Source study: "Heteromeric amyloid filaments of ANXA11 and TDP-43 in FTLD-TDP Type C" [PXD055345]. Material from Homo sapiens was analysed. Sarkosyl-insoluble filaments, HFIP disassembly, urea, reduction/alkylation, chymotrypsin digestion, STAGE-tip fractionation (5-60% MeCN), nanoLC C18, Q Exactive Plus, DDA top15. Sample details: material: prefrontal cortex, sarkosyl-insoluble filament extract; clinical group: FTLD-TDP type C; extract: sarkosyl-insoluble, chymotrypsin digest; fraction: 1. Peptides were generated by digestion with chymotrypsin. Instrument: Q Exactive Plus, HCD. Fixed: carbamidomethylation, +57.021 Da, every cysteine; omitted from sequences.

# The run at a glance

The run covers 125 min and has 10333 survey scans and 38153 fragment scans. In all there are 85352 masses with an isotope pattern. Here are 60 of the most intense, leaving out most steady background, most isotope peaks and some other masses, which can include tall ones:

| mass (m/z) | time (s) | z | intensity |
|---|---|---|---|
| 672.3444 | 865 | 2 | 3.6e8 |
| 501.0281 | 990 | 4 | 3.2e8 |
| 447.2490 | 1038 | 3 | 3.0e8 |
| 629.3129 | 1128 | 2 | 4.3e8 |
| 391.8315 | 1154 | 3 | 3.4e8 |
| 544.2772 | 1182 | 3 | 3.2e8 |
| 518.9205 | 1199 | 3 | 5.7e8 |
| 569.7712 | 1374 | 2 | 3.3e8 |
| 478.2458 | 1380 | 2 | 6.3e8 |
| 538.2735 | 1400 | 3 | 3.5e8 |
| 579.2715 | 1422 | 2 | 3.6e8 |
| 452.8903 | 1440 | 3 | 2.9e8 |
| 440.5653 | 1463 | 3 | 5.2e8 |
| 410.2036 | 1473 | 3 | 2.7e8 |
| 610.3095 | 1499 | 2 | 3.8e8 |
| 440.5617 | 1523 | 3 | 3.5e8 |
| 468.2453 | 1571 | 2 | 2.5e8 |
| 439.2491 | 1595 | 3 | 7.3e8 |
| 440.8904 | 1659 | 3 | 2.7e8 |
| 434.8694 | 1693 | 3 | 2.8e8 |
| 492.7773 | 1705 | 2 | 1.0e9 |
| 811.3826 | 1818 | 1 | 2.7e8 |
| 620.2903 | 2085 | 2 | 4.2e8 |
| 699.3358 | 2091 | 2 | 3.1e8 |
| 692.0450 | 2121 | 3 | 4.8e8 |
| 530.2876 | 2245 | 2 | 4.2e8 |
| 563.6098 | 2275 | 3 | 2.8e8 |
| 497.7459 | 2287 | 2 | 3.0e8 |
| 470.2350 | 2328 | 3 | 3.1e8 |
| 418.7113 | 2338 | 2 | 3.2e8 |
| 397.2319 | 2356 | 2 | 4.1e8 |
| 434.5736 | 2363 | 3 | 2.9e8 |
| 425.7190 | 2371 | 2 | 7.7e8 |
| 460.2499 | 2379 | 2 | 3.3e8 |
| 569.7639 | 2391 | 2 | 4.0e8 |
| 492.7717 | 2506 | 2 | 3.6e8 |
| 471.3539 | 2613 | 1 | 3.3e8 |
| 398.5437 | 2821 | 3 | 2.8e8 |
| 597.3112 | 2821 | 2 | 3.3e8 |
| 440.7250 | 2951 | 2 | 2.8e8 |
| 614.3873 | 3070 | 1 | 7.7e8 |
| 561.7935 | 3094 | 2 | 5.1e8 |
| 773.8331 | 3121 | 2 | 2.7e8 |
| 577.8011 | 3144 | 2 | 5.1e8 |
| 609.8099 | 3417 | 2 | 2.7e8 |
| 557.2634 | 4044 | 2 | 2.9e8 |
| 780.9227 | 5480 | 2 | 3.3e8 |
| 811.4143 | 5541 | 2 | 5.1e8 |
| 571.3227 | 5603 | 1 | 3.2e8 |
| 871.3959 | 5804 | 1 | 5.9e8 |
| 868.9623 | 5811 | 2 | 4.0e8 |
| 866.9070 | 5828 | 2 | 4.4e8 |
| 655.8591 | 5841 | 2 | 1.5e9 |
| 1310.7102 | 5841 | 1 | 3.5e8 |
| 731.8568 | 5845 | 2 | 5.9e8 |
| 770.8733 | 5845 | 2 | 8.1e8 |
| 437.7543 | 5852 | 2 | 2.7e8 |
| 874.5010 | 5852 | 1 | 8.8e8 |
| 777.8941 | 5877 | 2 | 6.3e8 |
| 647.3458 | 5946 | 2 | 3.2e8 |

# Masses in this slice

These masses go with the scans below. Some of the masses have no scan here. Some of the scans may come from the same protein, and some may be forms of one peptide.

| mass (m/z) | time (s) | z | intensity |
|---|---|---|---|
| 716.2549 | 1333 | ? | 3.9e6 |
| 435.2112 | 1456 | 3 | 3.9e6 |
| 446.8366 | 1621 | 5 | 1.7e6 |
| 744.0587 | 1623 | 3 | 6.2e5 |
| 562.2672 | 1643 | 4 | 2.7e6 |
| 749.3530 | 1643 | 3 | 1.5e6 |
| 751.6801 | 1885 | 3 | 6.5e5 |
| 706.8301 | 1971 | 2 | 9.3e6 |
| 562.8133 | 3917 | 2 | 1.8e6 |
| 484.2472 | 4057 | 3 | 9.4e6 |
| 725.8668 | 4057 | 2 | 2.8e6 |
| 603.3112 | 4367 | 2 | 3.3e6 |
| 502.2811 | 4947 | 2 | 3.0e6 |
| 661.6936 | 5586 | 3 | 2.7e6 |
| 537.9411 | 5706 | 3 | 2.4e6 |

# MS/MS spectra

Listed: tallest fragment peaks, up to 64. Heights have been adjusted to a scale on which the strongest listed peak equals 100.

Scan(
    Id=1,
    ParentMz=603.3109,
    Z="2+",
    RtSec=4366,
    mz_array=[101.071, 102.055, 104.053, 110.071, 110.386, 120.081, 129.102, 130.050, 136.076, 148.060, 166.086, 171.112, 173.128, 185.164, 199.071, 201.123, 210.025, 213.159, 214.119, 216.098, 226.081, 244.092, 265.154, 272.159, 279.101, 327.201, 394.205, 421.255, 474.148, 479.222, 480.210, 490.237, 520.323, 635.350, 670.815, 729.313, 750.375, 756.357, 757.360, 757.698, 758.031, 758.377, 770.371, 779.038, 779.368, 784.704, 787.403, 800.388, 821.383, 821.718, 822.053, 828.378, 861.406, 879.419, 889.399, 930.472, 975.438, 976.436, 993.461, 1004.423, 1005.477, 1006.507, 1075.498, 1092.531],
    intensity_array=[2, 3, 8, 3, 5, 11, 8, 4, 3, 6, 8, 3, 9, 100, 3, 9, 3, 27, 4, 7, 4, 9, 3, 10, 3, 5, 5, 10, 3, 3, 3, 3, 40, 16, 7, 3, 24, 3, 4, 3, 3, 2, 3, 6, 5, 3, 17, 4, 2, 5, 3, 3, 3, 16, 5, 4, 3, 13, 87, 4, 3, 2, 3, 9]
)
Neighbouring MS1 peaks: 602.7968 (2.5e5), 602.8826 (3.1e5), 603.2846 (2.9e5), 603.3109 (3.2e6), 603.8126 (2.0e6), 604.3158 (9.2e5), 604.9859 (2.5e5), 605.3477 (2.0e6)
Assignment: LVNEDDVRVF
Confidence: almost certain, 99%
Also possible: none
Protein: RNA-binding protein 12B (RBM12B, Q8IXT5)
Annotated peaks:
102.055	E immonium
120.081	F immonium
166.086	y1
185.164	a2
213.159	b2
214.119	internal-VN
216.098	internal-NE-28
226.081	internal-NE-18
244.092	internal-NE
265.154	y2
327.201	b3
421.255	y3
474.148	internal-NEDD
520.323	y4
635.350	y5
750.375	y6
861.406	y7-18
879.419	y7
976.436	y8-17
993.461	y8
1075.498	y9-17
1092.531	y9

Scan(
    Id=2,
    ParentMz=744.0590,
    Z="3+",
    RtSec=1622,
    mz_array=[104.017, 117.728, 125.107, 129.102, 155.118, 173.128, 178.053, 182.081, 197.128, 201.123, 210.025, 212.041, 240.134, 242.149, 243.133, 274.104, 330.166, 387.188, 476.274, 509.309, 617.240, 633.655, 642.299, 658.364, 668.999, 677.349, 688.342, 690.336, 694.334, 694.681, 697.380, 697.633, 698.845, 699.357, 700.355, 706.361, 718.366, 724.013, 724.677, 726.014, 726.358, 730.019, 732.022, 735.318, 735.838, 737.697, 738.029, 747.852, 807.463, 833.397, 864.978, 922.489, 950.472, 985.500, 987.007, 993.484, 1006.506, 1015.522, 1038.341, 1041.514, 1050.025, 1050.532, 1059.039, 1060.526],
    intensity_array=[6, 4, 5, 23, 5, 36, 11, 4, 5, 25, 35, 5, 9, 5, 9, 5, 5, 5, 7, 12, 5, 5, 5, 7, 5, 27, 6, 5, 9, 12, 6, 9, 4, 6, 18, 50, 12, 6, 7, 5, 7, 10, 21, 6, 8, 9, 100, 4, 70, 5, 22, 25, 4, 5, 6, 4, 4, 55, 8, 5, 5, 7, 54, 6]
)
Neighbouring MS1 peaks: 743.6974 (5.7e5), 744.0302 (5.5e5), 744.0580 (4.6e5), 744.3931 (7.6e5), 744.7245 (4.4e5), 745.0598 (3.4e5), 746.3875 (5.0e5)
Assignment: LSGEDDPEKIEERKKSKEL
Confidence: almost certain, 99%
Also possible: none
Protein: TBC1 domain family member 4 (TBC1D4, O60343)
Annotated peaks:
173.128	a2
201.123	b2
240.134	b3-18
243.133	y2-18
274.104	internal-SGE
387.188	b4
476.274	y4
509.309	y8(2+)
617.240	b6
677.349	y17(3+)
706.361	y18(3+)
807.463	y13(2+)
864.978	y14(2+)
922.489	y15(2+)
985.500	b17(2+)
987.007	y16(2+)
1006.506	y17-18(2+)
1015.522	y17(2+)
1041.514	b18-17(2+)
1050.025	b18(2+)
1050.532	y18-17(2+)
1059.039	y18(2+)

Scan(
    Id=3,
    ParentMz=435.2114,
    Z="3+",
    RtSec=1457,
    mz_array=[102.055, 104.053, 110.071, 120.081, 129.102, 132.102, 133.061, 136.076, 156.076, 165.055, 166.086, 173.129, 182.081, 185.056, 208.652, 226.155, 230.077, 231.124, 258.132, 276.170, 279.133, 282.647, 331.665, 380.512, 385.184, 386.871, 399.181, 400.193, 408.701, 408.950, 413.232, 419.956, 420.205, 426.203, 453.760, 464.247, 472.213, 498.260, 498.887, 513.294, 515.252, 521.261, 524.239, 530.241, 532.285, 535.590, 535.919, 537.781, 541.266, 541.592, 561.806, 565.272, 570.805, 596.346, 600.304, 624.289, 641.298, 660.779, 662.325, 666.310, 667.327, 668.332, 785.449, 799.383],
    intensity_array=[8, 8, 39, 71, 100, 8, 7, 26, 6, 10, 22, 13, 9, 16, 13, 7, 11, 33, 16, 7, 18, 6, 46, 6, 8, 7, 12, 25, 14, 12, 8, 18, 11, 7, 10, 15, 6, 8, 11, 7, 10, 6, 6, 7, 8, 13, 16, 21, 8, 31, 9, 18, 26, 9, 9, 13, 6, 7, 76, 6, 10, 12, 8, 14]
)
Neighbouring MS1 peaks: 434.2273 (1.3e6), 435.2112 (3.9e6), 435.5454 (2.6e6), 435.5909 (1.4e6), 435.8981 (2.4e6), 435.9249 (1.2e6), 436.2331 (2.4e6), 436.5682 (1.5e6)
Assignment: DNFKHPQRDF
Confidence: almost certain, 99%
Also possible: none
Protein: RNA-binding protein 12B (RBM12B, Q8IXT5)
Annotated peaks:
110.071	H immonium
120.081	F immonium
166.086	y1
230.077	b2
331.665	y5(2+)
400.193	y6(2+)
413.232	internal-FKH
464.247	y7(2+)
537.781	y8(2+)
565.272	y4
624.289	b5-18
662.325	y5
799.383	y6

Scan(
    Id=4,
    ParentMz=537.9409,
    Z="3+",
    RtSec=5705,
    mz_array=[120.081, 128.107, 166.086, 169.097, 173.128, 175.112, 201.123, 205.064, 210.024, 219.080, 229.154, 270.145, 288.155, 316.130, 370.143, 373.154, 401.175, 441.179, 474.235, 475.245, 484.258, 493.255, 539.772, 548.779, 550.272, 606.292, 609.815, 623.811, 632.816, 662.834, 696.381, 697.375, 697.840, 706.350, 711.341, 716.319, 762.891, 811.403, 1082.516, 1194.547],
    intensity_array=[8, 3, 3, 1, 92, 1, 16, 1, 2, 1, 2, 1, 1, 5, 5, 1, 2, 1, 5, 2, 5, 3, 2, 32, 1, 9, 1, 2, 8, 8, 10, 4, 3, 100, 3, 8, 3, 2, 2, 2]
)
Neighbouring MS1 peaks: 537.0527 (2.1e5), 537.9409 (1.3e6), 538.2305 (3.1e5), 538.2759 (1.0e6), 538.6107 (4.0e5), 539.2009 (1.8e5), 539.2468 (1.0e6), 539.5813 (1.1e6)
Assignment: SLSIDERDLRNFF
Confidence: almost certain, 99%
Also possible: none
Protein: RNA-binding protein 12B (RBM12B, Q8IXT5)
Annotated peaks:
120.081	F immonium
166.086	y1
173.128	a2
201.123	b2
270.145	b3-18
288.155	b3
401.175	internal-DER
484.258	y7(2+)
539.772	y8-18(2+)
548.779	y8(2+)
606.292	y9(2+)
662.834	y10(2+)
696.381	y5
697.840	y11-17(2+)
706.350	y11(2+)
762.891	y12(2+)
811.403	y6
1194.547	y9-17

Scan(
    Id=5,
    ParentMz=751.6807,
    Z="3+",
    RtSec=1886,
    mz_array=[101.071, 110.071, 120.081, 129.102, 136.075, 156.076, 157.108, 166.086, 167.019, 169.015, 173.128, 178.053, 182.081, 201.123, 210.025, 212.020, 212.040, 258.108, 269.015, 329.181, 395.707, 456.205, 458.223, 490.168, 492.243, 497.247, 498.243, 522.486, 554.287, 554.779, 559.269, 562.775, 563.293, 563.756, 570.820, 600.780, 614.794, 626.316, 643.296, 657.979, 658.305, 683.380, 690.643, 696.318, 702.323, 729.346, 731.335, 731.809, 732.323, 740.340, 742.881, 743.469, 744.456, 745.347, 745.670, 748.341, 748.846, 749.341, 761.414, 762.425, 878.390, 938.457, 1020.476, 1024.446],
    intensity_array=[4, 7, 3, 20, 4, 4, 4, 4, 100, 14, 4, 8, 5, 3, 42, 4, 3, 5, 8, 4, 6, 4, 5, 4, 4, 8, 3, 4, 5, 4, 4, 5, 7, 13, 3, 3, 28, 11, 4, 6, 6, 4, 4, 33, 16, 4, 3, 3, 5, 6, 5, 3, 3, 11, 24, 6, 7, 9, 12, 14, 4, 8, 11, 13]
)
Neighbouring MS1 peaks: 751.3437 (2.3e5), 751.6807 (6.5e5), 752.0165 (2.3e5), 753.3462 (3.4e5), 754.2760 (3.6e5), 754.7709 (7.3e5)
Assignment: RQPDRHPPEDFRHSSEDF picked at isotope +1
Confidence: about even, 60%
Also possible: none
Protein: RNA-binding protein 12B (RBM12B, Q8IXT5), if the peptide is right
Annotated peaks:
101.071	Q immonium
110.071	H immonium
120.081	F immonium
166.086	y1
395.707	b6(2+)
497.247	b4
614.794	b10(2+)
731.809	y12(2+)
745.347	parent-18(3+)
745.670	parent-17(3+)
878.390	y14(2+)
1024.446	y8

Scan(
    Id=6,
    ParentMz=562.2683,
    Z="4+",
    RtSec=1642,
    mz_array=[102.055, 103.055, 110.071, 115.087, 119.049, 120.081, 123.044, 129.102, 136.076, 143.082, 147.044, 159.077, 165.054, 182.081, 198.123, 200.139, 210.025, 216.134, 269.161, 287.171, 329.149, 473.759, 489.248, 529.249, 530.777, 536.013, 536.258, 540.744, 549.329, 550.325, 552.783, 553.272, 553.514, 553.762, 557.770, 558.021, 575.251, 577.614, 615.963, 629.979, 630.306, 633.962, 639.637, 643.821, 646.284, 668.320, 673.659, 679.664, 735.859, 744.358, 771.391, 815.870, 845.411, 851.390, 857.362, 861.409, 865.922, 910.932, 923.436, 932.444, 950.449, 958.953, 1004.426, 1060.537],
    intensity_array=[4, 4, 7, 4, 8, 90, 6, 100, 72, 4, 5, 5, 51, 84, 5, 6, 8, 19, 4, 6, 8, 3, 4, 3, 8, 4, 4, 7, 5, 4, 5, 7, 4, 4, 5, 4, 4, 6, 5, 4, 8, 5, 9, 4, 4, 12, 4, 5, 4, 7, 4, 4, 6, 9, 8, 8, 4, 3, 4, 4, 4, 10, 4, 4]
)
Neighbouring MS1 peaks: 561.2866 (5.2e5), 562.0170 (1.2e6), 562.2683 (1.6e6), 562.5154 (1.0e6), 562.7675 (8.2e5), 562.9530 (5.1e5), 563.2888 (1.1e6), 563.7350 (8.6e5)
Assignment: SKAAMKEDAKPSKDNEDAFY picked at isotope +1
Confidence: almost certain, 99%
Also possible: none
Protein: TBC1 domain family member 4 (TBC1D4, O60343)
Annotated peaks:
102.055	E immonium
115.087	internal-AA-28
120.081	F immonium
136.076	Y immonium
143.082	internal-AA
182.081	y1
198.123	b2-18
200.139	internal-KA
216.134	b2
269.161	b3-18
287.171	b3
329.149	y2
489.248	b5
530.777	b10(2+)
577.614	b16(3+)
615.963	b17(3+)
639.637	b18(3+)
735.859	b14-17(2+)
861.409	b8
865.922	b16(2+)
923.436	b17(2+)
932.444	b9
958.953	b18(2+)
1060.537	b10

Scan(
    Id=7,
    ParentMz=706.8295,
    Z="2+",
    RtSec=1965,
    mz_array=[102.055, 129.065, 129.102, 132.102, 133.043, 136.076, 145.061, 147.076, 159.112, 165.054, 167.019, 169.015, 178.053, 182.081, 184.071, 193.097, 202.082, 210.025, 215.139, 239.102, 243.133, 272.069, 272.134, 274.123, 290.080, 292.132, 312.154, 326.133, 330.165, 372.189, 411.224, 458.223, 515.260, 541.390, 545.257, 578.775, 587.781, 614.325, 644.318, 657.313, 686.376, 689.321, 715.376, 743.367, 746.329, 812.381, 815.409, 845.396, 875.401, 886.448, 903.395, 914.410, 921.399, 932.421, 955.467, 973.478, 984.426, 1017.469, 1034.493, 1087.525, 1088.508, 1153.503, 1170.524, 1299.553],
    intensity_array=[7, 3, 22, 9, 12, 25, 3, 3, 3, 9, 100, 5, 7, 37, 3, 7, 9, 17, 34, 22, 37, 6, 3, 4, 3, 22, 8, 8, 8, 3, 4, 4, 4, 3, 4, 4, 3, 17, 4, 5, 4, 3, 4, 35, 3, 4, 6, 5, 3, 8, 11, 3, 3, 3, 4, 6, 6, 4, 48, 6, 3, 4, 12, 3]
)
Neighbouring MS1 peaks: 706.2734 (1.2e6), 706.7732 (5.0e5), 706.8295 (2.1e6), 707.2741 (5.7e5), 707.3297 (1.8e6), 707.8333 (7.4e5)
Assignment: IESVKEEASNSGY
Confidence: almost certain, 99%
Also possible: none
Protein: RNA-binding protein 12B (RBM12B, Q8IXT5)
Annotated peaks:
102.055	E immonium
136.076	Y immonium
182.081	y1
215.139	a2
239.102	y2
243.133	b2
312.154	b3-18
326.133	y3
330.165	b3
411.224	b4-18
458.223	internal-KEEA
578.775	b11-18(2+)
587.781	b11(2+)
686.376	b6
815.409	b7
886.448	b8
955.467	b9-18
973.478	b9
984.426	y9
1087.525	b10
1153.503	y11-17
1170.524	y11
1299.553	y12

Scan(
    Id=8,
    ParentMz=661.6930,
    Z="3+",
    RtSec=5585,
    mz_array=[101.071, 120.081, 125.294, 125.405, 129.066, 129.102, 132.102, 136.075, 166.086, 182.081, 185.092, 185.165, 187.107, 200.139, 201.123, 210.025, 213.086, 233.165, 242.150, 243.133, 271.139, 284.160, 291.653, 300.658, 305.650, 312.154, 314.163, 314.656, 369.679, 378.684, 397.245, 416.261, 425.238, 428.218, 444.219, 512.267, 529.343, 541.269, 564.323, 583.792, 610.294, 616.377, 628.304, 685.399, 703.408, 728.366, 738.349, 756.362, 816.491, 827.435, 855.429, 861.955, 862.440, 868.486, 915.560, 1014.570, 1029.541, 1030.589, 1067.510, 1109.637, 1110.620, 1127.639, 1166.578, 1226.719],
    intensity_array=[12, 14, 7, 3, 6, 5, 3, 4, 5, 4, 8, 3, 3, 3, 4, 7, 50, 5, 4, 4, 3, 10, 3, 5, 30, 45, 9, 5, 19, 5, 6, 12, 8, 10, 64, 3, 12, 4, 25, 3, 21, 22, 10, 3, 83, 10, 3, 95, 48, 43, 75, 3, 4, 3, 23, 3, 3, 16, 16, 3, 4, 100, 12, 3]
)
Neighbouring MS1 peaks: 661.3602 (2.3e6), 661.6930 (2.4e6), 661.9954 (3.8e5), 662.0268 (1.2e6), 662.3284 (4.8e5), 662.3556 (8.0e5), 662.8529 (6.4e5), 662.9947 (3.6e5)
Assignment: RATDPSQVPDVISSIRQL picked at isotope +1
Confidence: almost certain, 99%
Also possible: none
Protein: TBC1 domain family member 4 (TBC1D4, O60343)
Annotated peaks:
101.071	Q immonium
132.102	y1
185.092	internal-PS
201.123	internal-IS
213.086	internal-DP
242.150	y2-18
243.133	y2-17
271.139	b5(2+)
305.650	b6-18(2+)
312.154	internal-VPD
314.656	b6(2+)
369.679	b7-18(2+)
378.684	b7(2+)
416.261	y3
425.238	internal-PDVI
428.218	b8(2+)
444.219	b4
512.267	internal-PDVIS
529.343	y4
541.269	b5
564.323	y10(2+)
583.792	b11(2+)
610.294	b6-18
616.377	y5
628.304	b6
685.399	y6-18
703.408	y6
728.366	a7
738.349	b7-18
756.362	b7
816.491	y7
827.435	y15(2+)
855.429	b8
861.955	b16(2+)
915.560	y8
1030.589	y9
1067.510	b10
1109.637	y10-18
1110.620	y10-17
1127.639	y10
1166.578	b11

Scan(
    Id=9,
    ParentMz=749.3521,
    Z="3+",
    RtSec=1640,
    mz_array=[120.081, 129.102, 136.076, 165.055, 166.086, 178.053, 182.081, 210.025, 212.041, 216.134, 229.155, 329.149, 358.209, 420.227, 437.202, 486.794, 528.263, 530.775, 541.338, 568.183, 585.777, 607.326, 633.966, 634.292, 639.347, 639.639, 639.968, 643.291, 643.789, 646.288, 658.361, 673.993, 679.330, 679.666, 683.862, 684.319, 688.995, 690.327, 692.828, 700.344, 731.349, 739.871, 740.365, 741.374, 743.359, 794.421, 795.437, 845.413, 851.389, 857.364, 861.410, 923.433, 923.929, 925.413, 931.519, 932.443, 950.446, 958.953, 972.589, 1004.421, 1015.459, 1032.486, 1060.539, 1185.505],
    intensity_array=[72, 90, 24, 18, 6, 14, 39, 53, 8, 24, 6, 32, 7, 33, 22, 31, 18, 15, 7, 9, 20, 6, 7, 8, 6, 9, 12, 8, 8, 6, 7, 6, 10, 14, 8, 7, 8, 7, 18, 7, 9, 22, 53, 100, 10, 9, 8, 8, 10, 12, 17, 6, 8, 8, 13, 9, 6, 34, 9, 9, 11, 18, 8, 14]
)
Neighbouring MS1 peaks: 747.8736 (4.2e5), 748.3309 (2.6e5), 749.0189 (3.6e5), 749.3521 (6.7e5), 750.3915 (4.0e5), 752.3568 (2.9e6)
Assignment: SKAAMKEDAKPSKDNEDAFY picked at isotope +1
Confidence: highly likely, 90%
Also possible: none
Protein: TBC1 domain family member 4 (TBC1D4, O60343)
Annotated peaks:
120.081	F immonium
136.076	Y immonium
182.081	y1
216.134	b2
329.149	y2
358.209	b4
530.775	b10(2+)
692.828	y12(2+)
861.410	b8
923.433	b17(2+)
923.929	b17(2+) 13C
932.443	b9
950.446	b18-17(2+)
958.953	b18(2+)
1015.459	y18(2+)
1032.486	b19(2+)
1060.539	b10
1185.505	y10

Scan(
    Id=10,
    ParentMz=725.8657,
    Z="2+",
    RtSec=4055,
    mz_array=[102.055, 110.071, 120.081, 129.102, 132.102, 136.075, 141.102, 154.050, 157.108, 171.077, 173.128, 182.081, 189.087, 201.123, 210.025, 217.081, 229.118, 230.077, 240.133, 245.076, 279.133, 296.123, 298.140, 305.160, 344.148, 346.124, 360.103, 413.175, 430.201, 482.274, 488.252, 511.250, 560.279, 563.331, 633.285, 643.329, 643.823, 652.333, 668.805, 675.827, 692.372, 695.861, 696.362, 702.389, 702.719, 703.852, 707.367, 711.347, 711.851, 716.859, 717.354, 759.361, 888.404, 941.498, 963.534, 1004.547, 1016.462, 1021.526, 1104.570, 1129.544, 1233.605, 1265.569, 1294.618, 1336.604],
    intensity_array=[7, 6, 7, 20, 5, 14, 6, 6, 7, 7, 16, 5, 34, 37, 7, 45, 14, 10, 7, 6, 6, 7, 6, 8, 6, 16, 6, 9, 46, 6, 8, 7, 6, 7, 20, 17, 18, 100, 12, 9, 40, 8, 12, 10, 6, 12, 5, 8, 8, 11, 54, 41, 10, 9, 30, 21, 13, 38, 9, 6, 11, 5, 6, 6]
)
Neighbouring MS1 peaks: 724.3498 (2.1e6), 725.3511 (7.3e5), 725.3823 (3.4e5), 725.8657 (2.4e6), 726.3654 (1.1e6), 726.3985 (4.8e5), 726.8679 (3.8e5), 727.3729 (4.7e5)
Assignment: RGTDLTDEQIRF
Confidence: almost certain, 99%
Also possible: none
Protein: RNA-binding protein 12B (RBM12B, Q8IXT5)
Annotated peaks:
102.055	E immonium
120.081	F immonium
305.160	y2-17
346.124	internal-TDE
413.175	b4-17
430.201	b4
563.331	y4
643.329	b11(2+)
692.372	y5
716.859	parent-18(2+)
717.354	parent-17(2+)
759.361	b7
888.404	b8
1016.462	b9
1021.526	y8
1129.544	b10
1294.618	y11

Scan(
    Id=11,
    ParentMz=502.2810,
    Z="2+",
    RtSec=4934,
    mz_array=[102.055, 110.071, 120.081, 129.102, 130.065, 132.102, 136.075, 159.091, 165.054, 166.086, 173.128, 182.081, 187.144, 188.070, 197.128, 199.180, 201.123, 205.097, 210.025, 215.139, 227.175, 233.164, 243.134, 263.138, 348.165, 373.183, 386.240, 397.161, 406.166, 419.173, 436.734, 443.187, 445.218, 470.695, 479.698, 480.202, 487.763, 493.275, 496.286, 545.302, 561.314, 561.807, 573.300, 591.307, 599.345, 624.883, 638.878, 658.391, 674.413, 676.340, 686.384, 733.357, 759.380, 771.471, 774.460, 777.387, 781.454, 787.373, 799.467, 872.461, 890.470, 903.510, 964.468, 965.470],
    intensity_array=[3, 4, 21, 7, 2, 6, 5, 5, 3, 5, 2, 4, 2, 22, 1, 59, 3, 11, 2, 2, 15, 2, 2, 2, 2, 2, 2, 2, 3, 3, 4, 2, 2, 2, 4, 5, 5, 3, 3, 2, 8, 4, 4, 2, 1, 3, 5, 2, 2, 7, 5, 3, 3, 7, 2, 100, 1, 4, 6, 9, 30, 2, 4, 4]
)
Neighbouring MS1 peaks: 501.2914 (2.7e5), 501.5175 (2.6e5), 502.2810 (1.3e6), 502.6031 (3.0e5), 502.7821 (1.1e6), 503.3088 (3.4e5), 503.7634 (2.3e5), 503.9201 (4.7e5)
Assignment: ILTDRSLW
Confidence: highly likely, 90%
Also possible: none
Annotated peaks:
159.091	W immonium
173.128	internal-SL-28
187.144	internal-LT-28
197.128	internal-LT-18
199.180	a2
201.123	internal-SL
205.097	y1
215.139	internal-LT
227.175	b2
373.183	internal-TDR
436.734	y7-18(2+)
493.275	parent-18(2+)
561.314	y4
599.345	b5
658.391	a6
676.340	y5
686.384	b6
759.380	y6-18
771.471	a7
777.387	y6
781.454	b7-18
799.467	b7
872.461	y7-18
890.470	y7

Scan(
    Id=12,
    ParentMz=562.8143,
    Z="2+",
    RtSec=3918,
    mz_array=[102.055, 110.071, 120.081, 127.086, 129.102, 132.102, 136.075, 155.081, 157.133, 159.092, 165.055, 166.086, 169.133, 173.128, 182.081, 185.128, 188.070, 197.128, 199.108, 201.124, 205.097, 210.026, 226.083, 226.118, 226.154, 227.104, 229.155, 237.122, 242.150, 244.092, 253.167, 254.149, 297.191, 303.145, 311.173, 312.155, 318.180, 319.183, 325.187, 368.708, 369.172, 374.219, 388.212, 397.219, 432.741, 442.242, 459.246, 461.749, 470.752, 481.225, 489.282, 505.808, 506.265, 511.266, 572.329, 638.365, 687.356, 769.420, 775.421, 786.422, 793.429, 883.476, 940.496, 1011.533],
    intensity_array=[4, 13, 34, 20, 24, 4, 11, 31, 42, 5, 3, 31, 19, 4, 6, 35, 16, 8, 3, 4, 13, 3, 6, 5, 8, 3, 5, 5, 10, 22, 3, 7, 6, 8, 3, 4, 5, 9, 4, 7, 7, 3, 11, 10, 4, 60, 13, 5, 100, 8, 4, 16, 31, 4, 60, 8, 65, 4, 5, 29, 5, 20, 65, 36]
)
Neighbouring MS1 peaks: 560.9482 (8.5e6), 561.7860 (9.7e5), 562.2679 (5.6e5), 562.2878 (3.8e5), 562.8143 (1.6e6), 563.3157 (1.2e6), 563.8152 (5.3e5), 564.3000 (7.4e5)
Assignment: IAGPVDIRHF
Confidence: almost certain, 99%
Also possible: none
Protein: RNA-binding protein 12B (RBM12B, Q8IXT5)
Annotated peaks:
110.071	H immonium
120.081	F immonium
127.086	internal-GP-28
155.081	internal-GP
157.133	a2
166.086	y1
169.133	internal-PV-28
185.128	b2
197.128	internal-PV
226.118	internal-AGP
242.150	b3
254.149	internal-GPV
303.145	y2
312.155	internal-PVD
325.187	internal-AGPV
442.242	y7(2+)
459.246	y3
461.749	y8-18(2+)
470.752	y8(2+)
572.329	y4
687.356	y5
786.422	y6
883.476	y7
940.496	y8
1011.533	y9

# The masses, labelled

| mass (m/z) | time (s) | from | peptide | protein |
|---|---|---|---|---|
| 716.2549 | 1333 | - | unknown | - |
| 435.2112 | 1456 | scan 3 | DNFKHPQRDF | RBM12B |
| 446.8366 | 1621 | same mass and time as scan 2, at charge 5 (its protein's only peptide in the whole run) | LSGEDDPEKIEERKKSKEL | TBC1D4 (rests on one peptide) |
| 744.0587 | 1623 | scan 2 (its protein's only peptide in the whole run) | LSGEDDPEKIEERKKSKEL | TBC1D4 (rests on one peptide) |
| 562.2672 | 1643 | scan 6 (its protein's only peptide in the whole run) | SKAAMKEDAKPSKDNEDAFY picked at isotope +1 | TBC1D4 (rests on one peptide) |
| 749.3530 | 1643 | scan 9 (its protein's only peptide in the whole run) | SKAAMKEDAKPSKDNEDAFY picked at isotope +1 | TBC1D4 (rests on one peptide) |
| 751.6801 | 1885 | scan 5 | RQPDRHPPEDFRHSSEDF picked at isotope +1 (uncertain) | RBM12B, if the peptide is right |
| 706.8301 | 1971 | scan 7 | IESVKEEASNSGY | RBM12B |
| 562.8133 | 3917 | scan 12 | IAGPVDIRHF | RBM12B |
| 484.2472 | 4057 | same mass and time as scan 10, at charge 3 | RGTDLTDEQIRF | RBM12B |
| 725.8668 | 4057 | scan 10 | RGTDLTDEQIRF | RBM12B |
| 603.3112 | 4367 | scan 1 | LVNEDDVRVF | RBM12B |
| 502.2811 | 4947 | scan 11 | ILTDRSLW | - |
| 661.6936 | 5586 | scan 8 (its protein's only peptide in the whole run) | RATDPSQVPDVISSIRQL picked at isotope +1 | TBC1D4 (rests on one peptide) |
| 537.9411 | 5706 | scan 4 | SLSIDERDLRNFF | RBM12B |

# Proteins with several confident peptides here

- Scans 1, 3, 4, 7, 10 and 12: 6 peptides of RNA-binding protein 12B (RBM12B, Q8IXT5). These scans cover residues 13-22, 110-122, 165-174, 292-316 and 538-547 of its 1001 residues. Scan 5 may belong here too.
- Scans 2, 6, 8 and 9: 3 peptides of TBC1 domain family member 4 (TBC1D4, O60343). These scans cover residues 160-197 and 821-839 of its 1298 residues.